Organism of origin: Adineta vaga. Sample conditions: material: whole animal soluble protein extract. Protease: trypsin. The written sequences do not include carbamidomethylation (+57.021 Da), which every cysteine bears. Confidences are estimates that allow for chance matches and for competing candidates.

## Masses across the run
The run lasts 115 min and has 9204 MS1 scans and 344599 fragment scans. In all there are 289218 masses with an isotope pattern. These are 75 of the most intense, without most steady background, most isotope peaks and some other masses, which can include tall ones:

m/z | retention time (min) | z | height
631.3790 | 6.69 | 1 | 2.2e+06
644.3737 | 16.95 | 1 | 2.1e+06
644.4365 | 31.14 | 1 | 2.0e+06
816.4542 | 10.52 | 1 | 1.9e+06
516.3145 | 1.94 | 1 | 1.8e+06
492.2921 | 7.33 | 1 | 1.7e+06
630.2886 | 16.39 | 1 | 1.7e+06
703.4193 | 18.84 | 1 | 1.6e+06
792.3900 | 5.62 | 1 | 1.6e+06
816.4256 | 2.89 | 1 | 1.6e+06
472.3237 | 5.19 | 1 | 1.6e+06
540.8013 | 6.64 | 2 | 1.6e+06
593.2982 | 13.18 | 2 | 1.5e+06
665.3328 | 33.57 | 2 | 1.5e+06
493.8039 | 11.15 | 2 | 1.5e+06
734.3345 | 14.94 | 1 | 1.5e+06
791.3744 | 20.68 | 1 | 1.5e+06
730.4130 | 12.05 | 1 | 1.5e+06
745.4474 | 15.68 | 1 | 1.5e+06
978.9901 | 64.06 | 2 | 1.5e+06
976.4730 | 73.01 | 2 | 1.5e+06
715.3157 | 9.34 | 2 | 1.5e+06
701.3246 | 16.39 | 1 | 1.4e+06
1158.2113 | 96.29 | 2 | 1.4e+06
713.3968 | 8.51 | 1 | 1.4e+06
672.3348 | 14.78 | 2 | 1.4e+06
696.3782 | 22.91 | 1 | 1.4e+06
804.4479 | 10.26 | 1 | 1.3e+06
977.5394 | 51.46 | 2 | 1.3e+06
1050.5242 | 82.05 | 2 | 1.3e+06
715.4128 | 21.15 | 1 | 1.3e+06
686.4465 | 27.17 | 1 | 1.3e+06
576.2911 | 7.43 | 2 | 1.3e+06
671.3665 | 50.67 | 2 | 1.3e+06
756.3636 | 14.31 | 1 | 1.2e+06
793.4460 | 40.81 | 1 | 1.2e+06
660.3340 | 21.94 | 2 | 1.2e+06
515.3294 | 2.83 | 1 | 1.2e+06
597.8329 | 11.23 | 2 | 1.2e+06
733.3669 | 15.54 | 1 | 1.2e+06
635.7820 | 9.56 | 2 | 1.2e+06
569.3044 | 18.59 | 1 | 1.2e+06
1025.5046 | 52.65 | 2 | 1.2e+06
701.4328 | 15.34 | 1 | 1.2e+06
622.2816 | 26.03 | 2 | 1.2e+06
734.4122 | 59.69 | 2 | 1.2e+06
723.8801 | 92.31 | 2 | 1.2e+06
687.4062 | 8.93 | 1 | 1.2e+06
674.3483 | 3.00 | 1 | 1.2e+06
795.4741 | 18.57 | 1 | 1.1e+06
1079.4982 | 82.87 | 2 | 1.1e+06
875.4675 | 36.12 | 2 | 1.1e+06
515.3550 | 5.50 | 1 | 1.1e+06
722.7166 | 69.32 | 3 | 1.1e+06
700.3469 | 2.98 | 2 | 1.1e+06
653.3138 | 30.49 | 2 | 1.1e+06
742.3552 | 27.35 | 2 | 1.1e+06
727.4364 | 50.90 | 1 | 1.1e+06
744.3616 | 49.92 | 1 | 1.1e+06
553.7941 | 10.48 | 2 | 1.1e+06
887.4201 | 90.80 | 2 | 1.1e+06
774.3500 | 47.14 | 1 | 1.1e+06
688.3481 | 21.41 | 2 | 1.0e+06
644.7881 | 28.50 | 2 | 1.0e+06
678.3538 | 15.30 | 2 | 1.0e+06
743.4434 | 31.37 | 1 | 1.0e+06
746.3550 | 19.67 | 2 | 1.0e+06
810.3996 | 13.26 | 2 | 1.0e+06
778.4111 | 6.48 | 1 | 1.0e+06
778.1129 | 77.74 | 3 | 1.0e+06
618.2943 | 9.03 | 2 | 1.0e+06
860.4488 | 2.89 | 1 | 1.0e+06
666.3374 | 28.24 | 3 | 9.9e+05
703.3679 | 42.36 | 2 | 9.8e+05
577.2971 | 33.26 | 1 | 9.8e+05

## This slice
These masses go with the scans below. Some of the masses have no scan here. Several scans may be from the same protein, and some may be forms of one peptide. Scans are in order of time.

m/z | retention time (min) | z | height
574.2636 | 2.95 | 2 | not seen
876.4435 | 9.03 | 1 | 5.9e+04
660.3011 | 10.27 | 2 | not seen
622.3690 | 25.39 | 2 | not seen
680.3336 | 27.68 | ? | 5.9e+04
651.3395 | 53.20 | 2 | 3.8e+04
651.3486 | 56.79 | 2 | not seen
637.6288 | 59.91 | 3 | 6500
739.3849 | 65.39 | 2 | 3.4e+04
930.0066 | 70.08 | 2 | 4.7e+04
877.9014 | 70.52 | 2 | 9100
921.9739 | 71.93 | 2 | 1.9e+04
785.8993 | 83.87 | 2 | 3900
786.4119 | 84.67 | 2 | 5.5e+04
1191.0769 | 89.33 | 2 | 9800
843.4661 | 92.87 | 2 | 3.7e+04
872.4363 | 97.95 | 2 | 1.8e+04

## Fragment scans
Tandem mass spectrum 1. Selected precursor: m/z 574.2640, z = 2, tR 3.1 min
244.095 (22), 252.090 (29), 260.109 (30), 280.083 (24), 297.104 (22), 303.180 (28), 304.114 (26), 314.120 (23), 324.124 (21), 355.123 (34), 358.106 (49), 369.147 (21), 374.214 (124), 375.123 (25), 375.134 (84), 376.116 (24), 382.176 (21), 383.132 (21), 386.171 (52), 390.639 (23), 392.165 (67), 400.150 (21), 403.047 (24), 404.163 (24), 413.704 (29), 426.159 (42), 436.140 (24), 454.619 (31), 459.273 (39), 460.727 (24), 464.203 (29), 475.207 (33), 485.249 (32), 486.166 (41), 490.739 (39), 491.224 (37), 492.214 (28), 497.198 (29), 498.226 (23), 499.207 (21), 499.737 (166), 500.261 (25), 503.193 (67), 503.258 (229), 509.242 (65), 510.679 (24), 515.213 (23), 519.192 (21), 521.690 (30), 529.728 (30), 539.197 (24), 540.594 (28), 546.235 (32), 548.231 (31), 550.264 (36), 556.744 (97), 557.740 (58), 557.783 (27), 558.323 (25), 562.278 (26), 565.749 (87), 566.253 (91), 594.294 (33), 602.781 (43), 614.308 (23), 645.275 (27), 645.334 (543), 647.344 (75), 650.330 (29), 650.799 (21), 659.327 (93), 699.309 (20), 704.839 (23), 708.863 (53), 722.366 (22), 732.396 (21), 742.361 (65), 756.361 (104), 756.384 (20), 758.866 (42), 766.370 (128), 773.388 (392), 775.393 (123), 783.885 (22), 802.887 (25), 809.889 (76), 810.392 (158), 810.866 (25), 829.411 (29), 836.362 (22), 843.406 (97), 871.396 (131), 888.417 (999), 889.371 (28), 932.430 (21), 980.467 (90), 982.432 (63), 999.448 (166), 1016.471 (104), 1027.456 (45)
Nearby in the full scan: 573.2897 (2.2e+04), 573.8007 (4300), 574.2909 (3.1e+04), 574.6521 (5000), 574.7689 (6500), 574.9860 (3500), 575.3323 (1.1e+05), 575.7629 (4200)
Peak assignments: 888.417 [y8], 645.334 [y6], 773.388 [y7], 503.258 [y4], 999.448 [y9-NH3], 499.737 [y9-H2O++], 871.396 [y8-NH3], 374.214 [y3], 756.361 [y7-NH3], 1016.471 [y9], 566.253 [parent-NH3++ isotope], 565.749 [parent-NH3++], 375.134 [b3], 503.193 [b4], 386.171 [internal DQAA], 358.106 [b3-NH3], 486.166 [b4-NH3], 485.249 [y4-H2O], 260.109 [b2], 645.275 [b6], 244.095 [internal QD]
Top candidate: MQDQAAEQAR [99%]

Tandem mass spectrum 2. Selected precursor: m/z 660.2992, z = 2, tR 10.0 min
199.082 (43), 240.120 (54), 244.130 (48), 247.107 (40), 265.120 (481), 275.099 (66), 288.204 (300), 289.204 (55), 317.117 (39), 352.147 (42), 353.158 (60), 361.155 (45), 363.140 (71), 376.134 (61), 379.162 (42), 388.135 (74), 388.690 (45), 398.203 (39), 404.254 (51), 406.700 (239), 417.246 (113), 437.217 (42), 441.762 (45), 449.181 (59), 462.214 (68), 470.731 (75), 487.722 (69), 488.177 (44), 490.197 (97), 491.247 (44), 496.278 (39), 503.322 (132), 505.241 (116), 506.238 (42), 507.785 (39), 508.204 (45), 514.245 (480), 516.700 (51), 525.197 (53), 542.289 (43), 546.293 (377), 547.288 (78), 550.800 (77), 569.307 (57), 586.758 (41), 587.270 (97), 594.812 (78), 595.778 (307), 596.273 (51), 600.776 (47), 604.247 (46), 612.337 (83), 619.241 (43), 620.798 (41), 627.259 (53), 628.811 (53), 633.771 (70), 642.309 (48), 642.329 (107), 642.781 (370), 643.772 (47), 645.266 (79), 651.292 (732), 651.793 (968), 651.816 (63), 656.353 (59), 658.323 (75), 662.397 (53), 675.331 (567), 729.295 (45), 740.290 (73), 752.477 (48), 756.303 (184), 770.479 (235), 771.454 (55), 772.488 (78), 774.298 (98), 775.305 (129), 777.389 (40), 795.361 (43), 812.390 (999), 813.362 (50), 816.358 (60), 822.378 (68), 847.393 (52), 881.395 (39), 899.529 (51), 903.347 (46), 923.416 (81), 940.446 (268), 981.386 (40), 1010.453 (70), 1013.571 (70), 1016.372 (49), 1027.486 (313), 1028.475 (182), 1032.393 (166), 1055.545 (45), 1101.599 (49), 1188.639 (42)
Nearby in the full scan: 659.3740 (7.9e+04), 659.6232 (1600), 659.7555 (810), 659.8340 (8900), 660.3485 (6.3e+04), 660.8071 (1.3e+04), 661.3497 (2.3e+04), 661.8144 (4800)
Peak assignments: 812.390 [y6], 651.793 [parent-NH3++], 651.292 [parent-H2O++], 675.331 [y5], 265.120 [a2], 514.245 [y8++], 546.293 [y4], 1027.486 [y8], 595.778 [y9++], 288.204 [y2], 940.446 [y7], 406.700 [y6++], 756.303 [b6-H2O], 1032.393 [b8], 505.241 [y8-H2O++], 417.246 [y3], 774.298 [b6], 490.197 [b4-H2O], 587.270 [y9-NH3++], 923.416 [y7-NH3], 645.266 [b5], 470.731 [y7++], 388.135 [internal EEE], 1010.453 [y8-NH3], 462.214 [y7-NH3++], 275.099 [b2-H2O], 353.158 [internal SQH], 525.197 [internal HEEE], 627.259 [b5-H2O], 516.700 [b8++], 903.347 [b7], 361.155 [internal YSQ-H2O], 508.204 [b4], 795.361 [y6-NH3], 379.162 [internal YSQ], 352.147 [a3]
Top candidate: EYSQHEEEIR [99%]

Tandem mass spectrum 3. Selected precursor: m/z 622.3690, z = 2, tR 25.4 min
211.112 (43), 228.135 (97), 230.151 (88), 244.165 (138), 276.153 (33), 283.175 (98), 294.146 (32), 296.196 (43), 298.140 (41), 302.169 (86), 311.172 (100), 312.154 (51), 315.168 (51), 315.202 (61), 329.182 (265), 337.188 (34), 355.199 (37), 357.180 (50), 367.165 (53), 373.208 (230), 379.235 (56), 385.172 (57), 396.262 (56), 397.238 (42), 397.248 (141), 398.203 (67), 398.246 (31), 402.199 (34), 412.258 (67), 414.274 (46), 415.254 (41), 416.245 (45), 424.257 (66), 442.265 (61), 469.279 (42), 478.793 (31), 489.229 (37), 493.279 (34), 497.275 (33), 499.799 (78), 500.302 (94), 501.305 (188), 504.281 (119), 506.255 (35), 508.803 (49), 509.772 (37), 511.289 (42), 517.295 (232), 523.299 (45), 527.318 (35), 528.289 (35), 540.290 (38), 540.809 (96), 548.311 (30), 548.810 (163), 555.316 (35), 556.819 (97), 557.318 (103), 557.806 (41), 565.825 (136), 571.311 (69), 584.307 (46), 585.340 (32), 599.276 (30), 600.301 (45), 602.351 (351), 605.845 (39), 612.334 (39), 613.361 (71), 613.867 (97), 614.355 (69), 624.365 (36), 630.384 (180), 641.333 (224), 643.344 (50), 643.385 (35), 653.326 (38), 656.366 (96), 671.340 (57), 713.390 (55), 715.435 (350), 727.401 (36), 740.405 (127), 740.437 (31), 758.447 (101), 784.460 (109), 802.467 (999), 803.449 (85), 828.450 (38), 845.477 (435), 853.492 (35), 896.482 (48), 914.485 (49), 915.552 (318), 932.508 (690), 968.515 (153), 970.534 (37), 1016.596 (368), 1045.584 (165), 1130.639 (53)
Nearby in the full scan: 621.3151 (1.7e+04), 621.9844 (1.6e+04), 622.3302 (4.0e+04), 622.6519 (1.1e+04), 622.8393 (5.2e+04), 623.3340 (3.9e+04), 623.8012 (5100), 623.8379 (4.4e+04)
Peak assignments: 802.467 [y7], 1016.596 [y9], 602.351 [y5], 715.435 [y6], 915.552 [y8], 329.182 [b3], 373.208 [y3], 501.305 [y4], 565.825 [y10++], 784.460 [y7-H2O], 557.318 [y10-H2O++ isotope], 311.172 [b3-H2O], 556.819 [y10-H2O++], 613.867 [parent-H2O++ isotope], 228.135 [b2], 500.302 [y9-H2O++ isotope], 230.151 [internal TK], 302.169 [internal TIS], 499.799 [y9-H2O++], 613.361 [parent-H2O++], 424.257 [b4-H2O], 442.265 [b4], 1130.639 [y10], 312.154 [b3-NH3], 508.803 [y9++], 414.274 [a4], 511.289 [b5-H2O], 415.254 [internal TISL], 355.199 [y3-H2O], 276.153 [y2]
Top candidate: LNTISLTKPEK [99%]

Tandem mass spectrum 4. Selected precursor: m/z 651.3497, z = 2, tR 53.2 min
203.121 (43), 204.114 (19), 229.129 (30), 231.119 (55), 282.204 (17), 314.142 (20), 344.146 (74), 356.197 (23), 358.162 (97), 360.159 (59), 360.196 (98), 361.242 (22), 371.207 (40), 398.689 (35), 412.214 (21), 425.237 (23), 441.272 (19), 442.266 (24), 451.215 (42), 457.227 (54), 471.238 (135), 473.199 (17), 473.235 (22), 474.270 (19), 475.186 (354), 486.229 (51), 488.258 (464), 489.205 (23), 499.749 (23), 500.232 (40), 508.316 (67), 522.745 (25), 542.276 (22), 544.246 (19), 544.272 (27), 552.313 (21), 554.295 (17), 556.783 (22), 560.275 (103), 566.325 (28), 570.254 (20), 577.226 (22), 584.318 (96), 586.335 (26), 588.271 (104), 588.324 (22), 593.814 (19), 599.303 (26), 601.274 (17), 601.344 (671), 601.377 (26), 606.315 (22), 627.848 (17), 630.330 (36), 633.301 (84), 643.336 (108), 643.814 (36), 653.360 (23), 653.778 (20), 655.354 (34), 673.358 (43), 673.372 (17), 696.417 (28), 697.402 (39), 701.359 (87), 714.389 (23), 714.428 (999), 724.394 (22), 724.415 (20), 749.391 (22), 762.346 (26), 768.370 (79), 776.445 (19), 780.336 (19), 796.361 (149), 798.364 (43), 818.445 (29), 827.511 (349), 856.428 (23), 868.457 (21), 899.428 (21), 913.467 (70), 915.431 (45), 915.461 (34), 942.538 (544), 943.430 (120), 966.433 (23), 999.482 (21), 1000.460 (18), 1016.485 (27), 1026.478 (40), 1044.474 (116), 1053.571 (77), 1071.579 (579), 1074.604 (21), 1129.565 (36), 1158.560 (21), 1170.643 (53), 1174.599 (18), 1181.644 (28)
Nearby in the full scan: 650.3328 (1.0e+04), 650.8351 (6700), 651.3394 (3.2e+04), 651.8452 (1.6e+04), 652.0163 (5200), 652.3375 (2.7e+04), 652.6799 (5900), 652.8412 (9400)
Peak assignments: 714.428 [y6], 601.344 [y5], 1071.579 [y9], 942.538 [y8], 488.258 [y4], 475.186 [b4], 827.511 [y7], 588.271 [b5], 560.275 [a5], 360.196 [y3], 358.162 [internal EDI], 584.318 [y5-NH3], 701.359 [b6], 1053.571 [y9-H2O], 344.146 [internal VED], 360.159 [b3], 231.119 [b2], 457.227 [internal VEDI], 1170.643 [y10], 203.121 [a2], 673.358 [a6], 697.402 [y6-NH3], 229.129 [y2-NH3]
Top candidate: MVEDIILQNAR [50%] / MVEDILIQNAR [50%]
Mass alone cannot separate the I and L versions.

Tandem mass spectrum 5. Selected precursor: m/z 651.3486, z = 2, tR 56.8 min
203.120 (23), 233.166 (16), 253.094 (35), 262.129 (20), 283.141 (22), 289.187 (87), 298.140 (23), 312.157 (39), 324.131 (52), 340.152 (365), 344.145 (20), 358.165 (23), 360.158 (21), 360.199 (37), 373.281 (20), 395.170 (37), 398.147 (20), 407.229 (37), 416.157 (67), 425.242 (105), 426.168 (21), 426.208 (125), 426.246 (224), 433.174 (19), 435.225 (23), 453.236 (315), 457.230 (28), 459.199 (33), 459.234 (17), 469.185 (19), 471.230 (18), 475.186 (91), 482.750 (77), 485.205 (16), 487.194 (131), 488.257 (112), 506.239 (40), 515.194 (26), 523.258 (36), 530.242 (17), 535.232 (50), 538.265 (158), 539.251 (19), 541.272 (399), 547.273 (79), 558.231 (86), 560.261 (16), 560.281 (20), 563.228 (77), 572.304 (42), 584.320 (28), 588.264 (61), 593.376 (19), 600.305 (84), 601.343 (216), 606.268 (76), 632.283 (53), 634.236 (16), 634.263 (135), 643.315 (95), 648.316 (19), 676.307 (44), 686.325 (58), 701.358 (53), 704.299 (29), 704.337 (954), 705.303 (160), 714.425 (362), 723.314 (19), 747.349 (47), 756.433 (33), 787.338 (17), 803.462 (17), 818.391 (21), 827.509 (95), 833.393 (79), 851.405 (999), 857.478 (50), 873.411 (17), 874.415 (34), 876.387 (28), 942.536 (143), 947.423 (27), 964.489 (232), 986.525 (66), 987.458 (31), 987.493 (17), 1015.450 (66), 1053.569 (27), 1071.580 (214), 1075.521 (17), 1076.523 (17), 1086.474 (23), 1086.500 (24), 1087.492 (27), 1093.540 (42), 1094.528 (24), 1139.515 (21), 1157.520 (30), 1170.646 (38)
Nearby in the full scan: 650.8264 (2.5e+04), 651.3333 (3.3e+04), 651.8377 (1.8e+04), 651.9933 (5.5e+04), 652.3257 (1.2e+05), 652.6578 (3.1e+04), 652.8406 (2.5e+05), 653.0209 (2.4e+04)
Peak assignments: 714.425 [y6], 601.343 [y5], 1071.580 [y9], 942.536 [y8], 488.257 [y4], 827.509 [y7], 475.186 [b4], 588.264 [b5], 701.358 [b6], 1170.646 [y10], 360.199 [y3], 584.320 [y5-NH3], 1053.569 [y9-H2O], 203.120 [a2], 360.158 [b3], 471.230 [y4-NH3]
Top candidate: MVEDIILQNAR [50%] / MVEDILIQNAR [50%]
Mass alone cannot separate the I and L versions.

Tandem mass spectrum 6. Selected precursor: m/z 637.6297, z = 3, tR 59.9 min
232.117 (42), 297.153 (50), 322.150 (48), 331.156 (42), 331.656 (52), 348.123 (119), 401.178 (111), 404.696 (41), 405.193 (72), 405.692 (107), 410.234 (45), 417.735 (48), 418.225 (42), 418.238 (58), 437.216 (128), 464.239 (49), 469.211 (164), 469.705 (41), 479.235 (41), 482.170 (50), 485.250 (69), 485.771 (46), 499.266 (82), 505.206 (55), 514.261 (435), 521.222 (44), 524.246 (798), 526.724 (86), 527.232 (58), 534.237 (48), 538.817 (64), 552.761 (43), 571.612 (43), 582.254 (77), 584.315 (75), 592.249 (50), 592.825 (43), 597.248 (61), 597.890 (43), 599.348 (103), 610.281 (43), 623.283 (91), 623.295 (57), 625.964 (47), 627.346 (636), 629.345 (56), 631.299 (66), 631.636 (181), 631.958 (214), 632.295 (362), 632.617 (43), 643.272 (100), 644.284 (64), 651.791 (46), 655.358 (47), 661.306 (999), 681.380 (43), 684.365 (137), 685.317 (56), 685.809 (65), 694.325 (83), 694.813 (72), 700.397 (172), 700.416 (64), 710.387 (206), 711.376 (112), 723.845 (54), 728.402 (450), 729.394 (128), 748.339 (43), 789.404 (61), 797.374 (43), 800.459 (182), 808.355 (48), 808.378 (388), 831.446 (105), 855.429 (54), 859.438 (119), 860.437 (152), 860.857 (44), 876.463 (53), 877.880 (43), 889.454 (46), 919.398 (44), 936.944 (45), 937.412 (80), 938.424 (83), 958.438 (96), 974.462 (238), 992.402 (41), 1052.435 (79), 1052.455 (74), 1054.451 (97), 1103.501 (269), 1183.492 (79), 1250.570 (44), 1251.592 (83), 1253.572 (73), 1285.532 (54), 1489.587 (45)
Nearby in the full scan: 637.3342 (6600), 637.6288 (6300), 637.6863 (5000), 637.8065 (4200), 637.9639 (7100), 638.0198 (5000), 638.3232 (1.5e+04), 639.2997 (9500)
Peak assignments: 661.306 [y5], 524.246 [y4], 627.346 [b5], 728.402 [b6], 514.261 [b4], 808.378 [y6], 632.295 [parent-NH3+++ isotope], 1103.501 [b9], 974.462 [b8], 631.958 [parent-NH3+++], 710.387 [b6-H2O], 631.636 [parent-H2O+++], 700.397 [a6], 469.211 [y7++], 437.216 [y3], 348.123 [internal TMD], 859.438 [b7], 711.376 [b6-NH3], 401.178 [b3], 599.348 [a5], 526.724 [y8++], 694.325 [b11++], 937.412 [y7], 1052.435 [y8], 1183.492 [y9], 685.809 [b11-NH3++], 644.284 [y5-NH3], 685.317 [b11-H2O++], 592.249 [y9++], 322.150 [y5-H2O++], 1250.570 [b10], 919.398 [y7-H2O], 877.880 [y14++], 331.156 [y5++], 404.696 [y6++]
Top candidate: REDLLTMDEFHSFDR [99%]

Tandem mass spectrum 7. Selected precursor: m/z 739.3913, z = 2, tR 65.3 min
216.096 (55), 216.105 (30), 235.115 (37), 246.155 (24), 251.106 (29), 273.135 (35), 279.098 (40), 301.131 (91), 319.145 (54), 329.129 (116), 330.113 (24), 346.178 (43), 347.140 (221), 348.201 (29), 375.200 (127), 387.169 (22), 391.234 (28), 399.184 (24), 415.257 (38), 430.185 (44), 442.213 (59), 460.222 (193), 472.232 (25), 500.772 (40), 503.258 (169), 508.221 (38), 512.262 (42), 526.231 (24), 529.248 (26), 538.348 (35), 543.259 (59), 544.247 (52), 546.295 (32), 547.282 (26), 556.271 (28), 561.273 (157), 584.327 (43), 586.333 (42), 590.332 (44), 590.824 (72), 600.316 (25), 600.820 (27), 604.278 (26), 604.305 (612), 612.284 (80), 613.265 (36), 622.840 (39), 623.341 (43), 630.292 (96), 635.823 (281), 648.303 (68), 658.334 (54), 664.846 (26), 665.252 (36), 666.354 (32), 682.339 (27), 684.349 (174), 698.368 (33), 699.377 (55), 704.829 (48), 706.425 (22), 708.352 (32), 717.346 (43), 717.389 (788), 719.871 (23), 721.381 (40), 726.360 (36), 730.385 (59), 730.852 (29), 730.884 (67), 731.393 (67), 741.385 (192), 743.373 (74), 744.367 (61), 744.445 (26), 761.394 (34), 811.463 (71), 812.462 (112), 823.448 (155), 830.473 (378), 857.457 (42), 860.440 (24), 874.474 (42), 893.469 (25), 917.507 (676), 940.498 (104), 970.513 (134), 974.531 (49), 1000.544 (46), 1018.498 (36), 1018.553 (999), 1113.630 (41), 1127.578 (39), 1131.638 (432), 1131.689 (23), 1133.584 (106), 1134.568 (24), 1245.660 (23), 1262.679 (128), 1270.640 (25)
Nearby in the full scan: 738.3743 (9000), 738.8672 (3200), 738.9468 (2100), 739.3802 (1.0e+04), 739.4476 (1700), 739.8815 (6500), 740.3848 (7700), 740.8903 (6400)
Peak assignments: none
Top candidate: unassigned

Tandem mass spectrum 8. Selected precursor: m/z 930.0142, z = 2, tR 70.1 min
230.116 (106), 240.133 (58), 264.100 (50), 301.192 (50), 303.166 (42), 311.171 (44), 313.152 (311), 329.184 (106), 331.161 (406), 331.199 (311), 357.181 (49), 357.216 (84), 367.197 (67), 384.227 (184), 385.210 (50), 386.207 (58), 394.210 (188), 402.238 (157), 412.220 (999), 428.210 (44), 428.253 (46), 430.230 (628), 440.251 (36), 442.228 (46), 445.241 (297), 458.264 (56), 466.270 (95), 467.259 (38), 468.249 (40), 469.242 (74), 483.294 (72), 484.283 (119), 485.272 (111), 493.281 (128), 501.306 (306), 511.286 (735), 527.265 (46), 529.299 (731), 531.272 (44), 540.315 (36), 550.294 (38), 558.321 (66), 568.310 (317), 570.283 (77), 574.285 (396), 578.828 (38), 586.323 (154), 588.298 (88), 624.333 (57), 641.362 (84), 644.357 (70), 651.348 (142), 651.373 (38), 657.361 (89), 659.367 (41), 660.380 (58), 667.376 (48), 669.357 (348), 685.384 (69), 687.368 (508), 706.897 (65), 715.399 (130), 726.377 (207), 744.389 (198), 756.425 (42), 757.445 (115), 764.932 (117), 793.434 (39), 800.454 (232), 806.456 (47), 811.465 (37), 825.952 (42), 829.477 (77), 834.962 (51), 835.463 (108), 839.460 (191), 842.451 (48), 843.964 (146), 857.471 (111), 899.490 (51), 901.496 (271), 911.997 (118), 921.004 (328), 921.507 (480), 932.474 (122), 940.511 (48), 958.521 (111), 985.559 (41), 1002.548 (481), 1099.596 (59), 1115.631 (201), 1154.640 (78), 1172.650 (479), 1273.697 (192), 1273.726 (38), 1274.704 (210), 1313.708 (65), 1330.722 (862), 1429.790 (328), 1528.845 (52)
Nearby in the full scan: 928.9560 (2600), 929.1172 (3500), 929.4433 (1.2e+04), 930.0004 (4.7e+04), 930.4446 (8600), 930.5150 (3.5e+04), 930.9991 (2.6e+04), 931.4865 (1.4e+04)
Peak assignments: none
Top candidate: not identified

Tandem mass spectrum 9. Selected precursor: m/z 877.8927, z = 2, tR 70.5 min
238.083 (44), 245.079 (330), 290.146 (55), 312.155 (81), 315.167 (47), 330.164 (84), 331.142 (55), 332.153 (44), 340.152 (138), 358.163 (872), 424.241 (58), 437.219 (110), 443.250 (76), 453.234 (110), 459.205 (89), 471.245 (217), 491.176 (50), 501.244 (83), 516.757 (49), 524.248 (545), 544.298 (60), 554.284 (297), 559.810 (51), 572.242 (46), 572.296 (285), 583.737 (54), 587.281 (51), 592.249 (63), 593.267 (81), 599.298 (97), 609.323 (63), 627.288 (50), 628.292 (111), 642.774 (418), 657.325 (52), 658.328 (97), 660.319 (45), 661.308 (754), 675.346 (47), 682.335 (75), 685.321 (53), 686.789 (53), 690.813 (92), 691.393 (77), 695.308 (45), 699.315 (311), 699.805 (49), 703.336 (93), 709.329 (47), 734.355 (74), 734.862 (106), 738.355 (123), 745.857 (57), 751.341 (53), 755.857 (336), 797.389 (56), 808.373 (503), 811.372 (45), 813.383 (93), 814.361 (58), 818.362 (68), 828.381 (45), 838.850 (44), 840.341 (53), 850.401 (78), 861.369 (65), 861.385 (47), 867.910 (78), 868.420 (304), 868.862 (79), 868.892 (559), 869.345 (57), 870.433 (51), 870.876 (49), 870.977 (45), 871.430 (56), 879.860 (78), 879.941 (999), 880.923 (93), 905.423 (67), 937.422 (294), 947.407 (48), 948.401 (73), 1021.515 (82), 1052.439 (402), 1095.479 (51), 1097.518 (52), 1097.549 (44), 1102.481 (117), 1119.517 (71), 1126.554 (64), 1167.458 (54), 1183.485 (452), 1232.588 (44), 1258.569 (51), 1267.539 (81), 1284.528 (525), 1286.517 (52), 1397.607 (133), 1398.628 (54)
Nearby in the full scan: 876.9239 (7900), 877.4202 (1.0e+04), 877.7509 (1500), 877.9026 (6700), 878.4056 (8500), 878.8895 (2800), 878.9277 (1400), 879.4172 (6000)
Relative to scan 6, this peptide measures about 156.10 Da lighter. Shared peaks include scan 6's y3, y4, y5, y6, y7, y8, y9 and y9++. Shifted by that mass: that scan's b3 to 245.079 (b2 here), b4 to 358.163 (b3 here), b5 to 471.245 (b4 here), b6 to 572.296 (b5 here), b7 to 703.336 (b6 here).
Peak assignments: 358.163 [b3], 661.308 [y5], 868.892 [parent-H2O++], 524.248 [y4], 1284.528 [y10], 808.373 [y6], 1183.485 [y9], 642.774 [y10++], 1052.439 [y8], 755.857 [y12++], 245.079 [b2], 699.315 [y11++], 554.284 [b5-H2O], 937.422 [y7], 572.296 [b5], 471.245 [b4], 340.152 [b3-H2O], 1397.607 [y11], 437.219 [y3], 453.234 [b4-H2O], 813.383 [y13++], 703.336 [b6], 330.164 [a3], 443.250 [a4], 818.362 [b7], 592.249 [y9++], 544.298 [a5], 290.146 [y2], 583.737 [y9-NH3++], 685.321 [b6-H2O], 947.407 [b8], 675.346 [a6]
Top candidate: EDLLTMDEFHSFDR [99%]

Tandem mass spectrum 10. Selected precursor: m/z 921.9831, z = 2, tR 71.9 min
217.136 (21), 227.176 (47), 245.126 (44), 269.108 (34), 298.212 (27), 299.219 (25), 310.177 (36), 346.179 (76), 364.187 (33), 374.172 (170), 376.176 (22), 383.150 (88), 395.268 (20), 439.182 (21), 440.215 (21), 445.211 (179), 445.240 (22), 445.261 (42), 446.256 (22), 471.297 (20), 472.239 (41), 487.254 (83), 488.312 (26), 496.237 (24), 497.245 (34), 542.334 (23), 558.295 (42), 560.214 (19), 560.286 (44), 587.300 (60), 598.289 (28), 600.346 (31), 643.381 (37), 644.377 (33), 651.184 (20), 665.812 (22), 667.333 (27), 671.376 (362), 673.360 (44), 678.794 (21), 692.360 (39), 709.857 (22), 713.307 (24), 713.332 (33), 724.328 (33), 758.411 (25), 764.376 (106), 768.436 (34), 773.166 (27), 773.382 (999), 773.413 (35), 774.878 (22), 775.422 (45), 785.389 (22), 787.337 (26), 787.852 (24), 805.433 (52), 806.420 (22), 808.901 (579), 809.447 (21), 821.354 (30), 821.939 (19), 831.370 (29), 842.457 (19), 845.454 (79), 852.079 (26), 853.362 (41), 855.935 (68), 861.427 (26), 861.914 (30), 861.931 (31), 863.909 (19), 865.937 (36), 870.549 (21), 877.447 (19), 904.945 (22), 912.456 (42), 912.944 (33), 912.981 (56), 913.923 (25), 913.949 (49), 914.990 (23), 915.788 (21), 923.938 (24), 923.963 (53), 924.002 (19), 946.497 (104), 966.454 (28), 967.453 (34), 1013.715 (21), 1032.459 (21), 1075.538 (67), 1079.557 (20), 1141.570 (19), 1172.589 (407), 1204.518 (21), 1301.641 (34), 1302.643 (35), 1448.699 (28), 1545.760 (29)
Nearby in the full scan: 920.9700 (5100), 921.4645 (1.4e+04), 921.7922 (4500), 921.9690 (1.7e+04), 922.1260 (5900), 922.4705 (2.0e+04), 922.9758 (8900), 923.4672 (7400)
Peak assignments: none
Top candidate: none found

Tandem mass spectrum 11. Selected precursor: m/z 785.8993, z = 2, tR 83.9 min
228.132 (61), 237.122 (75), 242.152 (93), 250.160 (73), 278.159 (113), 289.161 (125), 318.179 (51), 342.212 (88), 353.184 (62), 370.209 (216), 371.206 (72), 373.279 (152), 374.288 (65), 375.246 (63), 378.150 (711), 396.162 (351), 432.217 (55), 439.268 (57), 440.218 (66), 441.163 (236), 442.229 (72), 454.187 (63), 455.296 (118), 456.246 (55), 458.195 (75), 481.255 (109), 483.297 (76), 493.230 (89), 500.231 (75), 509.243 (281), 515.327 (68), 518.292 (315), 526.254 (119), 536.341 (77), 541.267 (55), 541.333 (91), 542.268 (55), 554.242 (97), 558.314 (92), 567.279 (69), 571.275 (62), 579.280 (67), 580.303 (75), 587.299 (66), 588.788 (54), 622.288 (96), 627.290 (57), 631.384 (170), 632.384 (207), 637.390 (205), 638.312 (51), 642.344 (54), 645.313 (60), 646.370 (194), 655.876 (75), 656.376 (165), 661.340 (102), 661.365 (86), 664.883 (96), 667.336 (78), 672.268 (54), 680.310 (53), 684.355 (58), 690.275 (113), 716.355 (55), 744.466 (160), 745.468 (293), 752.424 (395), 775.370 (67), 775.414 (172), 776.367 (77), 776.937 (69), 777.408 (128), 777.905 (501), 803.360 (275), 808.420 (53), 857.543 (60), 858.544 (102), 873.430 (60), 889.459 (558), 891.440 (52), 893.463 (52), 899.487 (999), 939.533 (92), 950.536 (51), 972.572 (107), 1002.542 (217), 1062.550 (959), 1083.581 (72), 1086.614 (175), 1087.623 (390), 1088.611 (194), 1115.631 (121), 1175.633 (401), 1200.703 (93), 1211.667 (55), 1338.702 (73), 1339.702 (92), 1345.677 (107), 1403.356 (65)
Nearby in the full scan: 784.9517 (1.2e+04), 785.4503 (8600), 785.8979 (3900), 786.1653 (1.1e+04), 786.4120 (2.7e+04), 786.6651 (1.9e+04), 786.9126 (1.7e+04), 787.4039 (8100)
Peak assignments: 899.487 [y7], 1062.550 [y8], 378.150 [b3-H2O], 1175.633 [y9], 752.424 [y6], 396.162 [b3], 509.243 [b4], 637.390 [y5], 373.279 [y3], 661.340 [y10-NH3++], 1339.702 [y10 isotope], 493.230 [internal DTYI], 536.341 [y4], 1338.702 [y10], 440.218 [internal YLY], 541.267 [internal TYLY]
Top candidate: MTYLYFDTYILK [99%]

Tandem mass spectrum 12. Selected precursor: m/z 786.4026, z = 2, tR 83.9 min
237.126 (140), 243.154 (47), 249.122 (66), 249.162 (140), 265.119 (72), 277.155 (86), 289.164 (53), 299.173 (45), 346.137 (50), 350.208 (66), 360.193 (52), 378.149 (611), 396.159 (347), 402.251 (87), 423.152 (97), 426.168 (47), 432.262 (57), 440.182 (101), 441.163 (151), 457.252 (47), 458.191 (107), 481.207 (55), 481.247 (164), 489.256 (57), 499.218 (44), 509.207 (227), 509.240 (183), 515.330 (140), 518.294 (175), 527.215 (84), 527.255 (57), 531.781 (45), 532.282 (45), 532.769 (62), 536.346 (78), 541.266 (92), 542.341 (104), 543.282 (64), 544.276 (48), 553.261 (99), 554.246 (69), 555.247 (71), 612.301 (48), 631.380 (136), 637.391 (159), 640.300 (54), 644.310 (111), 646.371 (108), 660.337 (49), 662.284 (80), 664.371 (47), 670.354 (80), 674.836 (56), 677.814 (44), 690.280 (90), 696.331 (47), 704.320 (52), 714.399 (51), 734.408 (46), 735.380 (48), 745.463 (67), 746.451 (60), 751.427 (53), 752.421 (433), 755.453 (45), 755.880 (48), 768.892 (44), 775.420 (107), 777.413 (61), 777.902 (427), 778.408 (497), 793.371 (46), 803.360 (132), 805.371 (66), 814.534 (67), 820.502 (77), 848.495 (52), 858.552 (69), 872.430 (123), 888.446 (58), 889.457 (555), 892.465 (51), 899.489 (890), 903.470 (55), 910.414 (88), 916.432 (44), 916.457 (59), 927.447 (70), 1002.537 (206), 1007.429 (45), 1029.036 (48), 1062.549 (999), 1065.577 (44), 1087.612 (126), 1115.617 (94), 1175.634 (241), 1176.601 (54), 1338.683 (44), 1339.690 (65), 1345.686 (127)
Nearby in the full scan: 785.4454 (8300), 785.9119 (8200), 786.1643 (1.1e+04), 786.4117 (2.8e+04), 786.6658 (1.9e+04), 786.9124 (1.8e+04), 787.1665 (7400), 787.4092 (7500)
Peak assignments: 1062.549 [y8], 899.489 [y7], 378.149 [b3-H2O], 752.421 [y6], 396.159 [b3], 1175.634 [y9], 509.240 [b4], 481.247 [a4], 637.391 [y5], 541.266 [internal TYLY], 527.215 [internal YFDT], 536.346 [y4], 1339.690 [y10 isotope], 426.168 [internal YFD], 734.408 [y6-H2O], 532.282 [y8++ isotope], 531.781 [y8++], 1338.683 [y10]
Top candidate: MTYLYFDTYILK as its M+1 isotope [99%]

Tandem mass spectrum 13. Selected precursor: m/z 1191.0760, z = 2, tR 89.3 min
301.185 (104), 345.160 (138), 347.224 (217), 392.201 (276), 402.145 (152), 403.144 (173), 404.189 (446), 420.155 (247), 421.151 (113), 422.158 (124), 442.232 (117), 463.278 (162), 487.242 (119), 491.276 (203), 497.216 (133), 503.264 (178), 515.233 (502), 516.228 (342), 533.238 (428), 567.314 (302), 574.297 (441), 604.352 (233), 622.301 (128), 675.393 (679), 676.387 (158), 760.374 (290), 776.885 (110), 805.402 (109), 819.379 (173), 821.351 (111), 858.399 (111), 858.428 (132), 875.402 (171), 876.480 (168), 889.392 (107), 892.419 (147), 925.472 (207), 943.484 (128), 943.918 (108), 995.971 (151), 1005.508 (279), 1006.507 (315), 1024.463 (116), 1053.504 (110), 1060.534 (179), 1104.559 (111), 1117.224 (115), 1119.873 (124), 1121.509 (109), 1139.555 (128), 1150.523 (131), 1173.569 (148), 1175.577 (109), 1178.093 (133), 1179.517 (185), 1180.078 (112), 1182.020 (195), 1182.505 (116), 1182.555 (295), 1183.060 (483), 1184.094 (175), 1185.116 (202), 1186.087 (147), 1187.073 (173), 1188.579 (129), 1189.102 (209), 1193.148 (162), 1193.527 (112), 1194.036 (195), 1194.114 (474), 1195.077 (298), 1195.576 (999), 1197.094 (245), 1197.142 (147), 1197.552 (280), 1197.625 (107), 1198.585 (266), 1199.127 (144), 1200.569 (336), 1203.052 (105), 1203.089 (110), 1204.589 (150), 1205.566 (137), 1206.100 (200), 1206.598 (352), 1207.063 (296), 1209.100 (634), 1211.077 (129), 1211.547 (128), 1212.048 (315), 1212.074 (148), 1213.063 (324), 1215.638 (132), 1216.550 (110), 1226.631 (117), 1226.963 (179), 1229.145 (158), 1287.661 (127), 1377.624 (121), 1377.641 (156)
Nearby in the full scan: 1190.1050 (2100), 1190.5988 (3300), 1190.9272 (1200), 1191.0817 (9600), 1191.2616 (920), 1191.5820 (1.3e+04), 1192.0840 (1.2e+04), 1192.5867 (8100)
Peak assignments: 675.393 [b6], 1183.060 [parent-NH3++ isotope], 404.189 [y3], 574.297 [y5], 1006.507 [b9 isotope], 1182.555 [parent-NH3++], 760.374 [y6], 1005.508 [b9], 392.201 [b3], 604.352 [b5], 491.276 [b4], 503.264 [y4], 875.402 [y7], 876.480 [b8], 1150.523 [y9], 889.392 [y15++]
Top candidate: FMLVLASNEPEQFDWAVNDR [99%]

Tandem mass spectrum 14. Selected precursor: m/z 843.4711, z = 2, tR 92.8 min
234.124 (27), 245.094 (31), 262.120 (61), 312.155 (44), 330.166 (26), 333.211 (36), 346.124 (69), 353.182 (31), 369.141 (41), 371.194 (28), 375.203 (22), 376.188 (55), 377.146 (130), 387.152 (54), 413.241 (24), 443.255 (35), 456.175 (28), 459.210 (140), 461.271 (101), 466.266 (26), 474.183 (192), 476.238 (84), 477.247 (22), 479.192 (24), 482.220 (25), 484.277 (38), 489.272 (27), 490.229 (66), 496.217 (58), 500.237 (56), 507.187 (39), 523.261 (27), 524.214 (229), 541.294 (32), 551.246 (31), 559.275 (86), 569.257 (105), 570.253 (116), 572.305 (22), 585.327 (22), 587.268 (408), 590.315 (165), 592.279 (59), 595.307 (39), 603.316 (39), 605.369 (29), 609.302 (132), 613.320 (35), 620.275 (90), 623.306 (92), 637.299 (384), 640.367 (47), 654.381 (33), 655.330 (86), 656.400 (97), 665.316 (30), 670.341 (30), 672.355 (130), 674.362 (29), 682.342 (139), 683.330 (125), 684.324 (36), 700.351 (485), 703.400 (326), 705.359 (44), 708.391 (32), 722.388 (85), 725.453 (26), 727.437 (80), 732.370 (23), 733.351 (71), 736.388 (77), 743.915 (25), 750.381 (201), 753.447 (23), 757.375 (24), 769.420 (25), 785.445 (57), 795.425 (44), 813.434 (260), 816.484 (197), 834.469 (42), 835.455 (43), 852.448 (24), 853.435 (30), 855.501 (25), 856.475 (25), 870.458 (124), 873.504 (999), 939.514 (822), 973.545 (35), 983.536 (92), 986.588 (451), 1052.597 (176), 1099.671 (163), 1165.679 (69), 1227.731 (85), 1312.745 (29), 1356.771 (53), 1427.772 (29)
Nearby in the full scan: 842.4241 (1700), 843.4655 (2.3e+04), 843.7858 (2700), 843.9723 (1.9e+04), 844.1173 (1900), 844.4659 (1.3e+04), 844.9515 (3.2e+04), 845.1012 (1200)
Peak assignments: 873.504 [y8], 700.351 [b6], 986.588 [y9], 587.268 [b5], 703.400 [y6], 813.434 [b7], 816.484 [y7], 474.183 [internal SEEQ], 590.315 [y5], 1099.671 [y10], 459.210 [b4], 682.342 [b6-H2O], 672.355 [a6], 683.330 [b6-NH3], 870.458 [b8], 569.257 [b5-H2O], 461.271 [y4], 983.536 [b9], 559.275 [a5], 1227.731 [y11], 346.124 [internal SEE], 785.445 [a7], 500.237 [internal EEQL], 387.152 [internal EEQ], 1356.771 [y12], 312.155 [b3-H2O], 795.425 [b7-H2O], 834.469 [parent-H2O++], 369.141 [internal EEQ-H2O], 484.277 [internal EQLI], 333.211 [y3], 353.182 [internal EQL-H2O], 853.435 [b8-NH3], 605.369 [y11-H2O++], 371.194 [internal EQL], 330.166 [b3], 855.501 [y8-H2O], 856.475 [y8-NH3], 413.241 [internal GLLE], 852.448 [b8-H2O], 572.305 [y5-H2O]
Top candidate: ISEEQLIGLLEQVSK [99%]

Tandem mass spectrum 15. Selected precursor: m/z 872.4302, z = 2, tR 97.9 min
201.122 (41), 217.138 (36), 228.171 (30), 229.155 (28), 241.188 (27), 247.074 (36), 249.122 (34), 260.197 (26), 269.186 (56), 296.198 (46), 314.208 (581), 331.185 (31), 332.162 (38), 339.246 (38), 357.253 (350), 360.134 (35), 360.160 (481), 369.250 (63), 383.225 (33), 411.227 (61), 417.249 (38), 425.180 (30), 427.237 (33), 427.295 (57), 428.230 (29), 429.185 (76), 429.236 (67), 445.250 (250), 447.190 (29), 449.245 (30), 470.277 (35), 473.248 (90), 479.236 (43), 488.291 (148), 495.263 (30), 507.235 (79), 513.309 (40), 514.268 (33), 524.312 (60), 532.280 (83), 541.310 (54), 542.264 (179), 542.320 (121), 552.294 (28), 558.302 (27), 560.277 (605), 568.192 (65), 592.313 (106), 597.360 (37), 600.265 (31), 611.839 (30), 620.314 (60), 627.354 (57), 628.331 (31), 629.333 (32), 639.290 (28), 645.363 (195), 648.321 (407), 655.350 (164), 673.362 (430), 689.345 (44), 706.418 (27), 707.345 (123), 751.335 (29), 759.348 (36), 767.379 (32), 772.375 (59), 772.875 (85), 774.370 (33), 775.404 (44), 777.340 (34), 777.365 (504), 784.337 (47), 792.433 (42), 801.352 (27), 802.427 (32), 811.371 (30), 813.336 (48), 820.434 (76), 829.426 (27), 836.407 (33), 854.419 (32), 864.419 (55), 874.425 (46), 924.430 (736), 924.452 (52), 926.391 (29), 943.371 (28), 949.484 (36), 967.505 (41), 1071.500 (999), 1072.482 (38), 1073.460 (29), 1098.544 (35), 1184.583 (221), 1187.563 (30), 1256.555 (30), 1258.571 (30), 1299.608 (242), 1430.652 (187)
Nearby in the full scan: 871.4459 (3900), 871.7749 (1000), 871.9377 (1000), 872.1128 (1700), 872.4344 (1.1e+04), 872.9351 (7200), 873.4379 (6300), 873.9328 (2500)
Peak assignments: 1071.500 [y8], 924.430 [y7], 560.277 [b5], 314.208 [b3], 777.365 [y6], 360.160 [internal LMD], 673.362 [b6], 648.321 [y5], 357.253 [y3], 445.250 [b4], 1299.608 [y10], 1184.583 [y9], 645.363 [a6], 1430.652 [y11], 542.264 [b5-H2O], 655.350 [b6-H2O], 488.291 [y4], 772.875 [y12++ isotope], 532.280 [a5], 820.434 [b7], 568.192 [internal FECM], 772.375 [y12++], 296.198 [b3-H2O], 792.433 [a7], 201.122 [b2], 967.505 [b8], 247.074 [internal MD], 759.348 [y6-H2O], 949.484 [b8-H2O], 470.277 [y4-H2O], 427.237 [b4-H2O], 802.427 [b7-H2O], 1256.555 [b10], 260.197 [y2]
Top candidate: SLLMDIFFECMPIK [99%]

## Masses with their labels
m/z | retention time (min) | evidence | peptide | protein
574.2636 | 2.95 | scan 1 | MQDQAAEQAR | AAA+ ATPase domain-containing protein (A0A813XA20)
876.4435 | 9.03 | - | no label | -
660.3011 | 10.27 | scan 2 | EYSQHEEEIR | AAA+ ATPase domain-containing protein (A0A813XA20)
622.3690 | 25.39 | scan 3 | LNTISLTKPEK | Programmed cell death protein 5 (A0A815QQH2)
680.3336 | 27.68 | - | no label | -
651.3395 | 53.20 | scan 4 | MVEDIILQNAR (I or L uncertain) | Programmed cell death protein 5 (A0A815QQH2)
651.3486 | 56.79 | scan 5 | MVEDIILQNAR (I or L uncertain) | Programmed cell death protein 5 (A0A815QQH2)
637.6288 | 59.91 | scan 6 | REDLLTMDEFHSFDR | Uncharacterized protein (A0A815P5P2)
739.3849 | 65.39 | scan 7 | no label | -
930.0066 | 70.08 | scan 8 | no label | -
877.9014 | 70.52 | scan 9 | EDLLTMDEFHSFDR | Uncharacterized protein (A0A815P5P2)
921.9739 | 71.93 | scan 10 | no label | -
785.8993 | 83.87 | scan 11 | MTYLYFDTYILK | AAA+ ATPase domain-containing protein (A0A813XA20)
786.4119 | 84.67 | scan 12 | MTYLYFDTYILK as its M+1 isotope | AAA+ ATPase domain-containing protein (A0A813XA20)
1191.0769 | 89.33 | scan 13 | FMLVLASNEPEQFDWAVNDR | AAA+ ATPase domain-containing protein (A0A813XA20)
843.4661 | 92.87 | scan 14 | ISEEQLIGLLEQVSK | Programmed cell death protein 5 (A0A815QQH2)
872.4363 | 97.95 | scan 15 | SLLMDIFFECMPIK | a variant or close relative of Uncharacterized protein (A0A815P5P2)

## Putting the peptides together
- Scans 1, 2, 11, 12 and 13: 4 peptides of AAA+ ATPase domain-containing protein (BJG266_LOCUS4479, A0A813XA20, Adineta steineri). These scans cover residues 99-108, 145-154, 452-471 and 489-500 of its 581 residues.
- Scans 3, 4, 5 and 14: 3 peptides of Programmed cell death protein 5 (EDS130_LOCUS1087, A0A815QQH2, Adineta ricciae). These scans cover residues 65-75, 78-88 and 97-111 of its 133 residues.
- Scans 6, 9 and 15: 3 peptides of Uncharacterized protein (EDS130_LOCUS13895, A0A815P5P2, Adineta ricciae) or of its close relatives.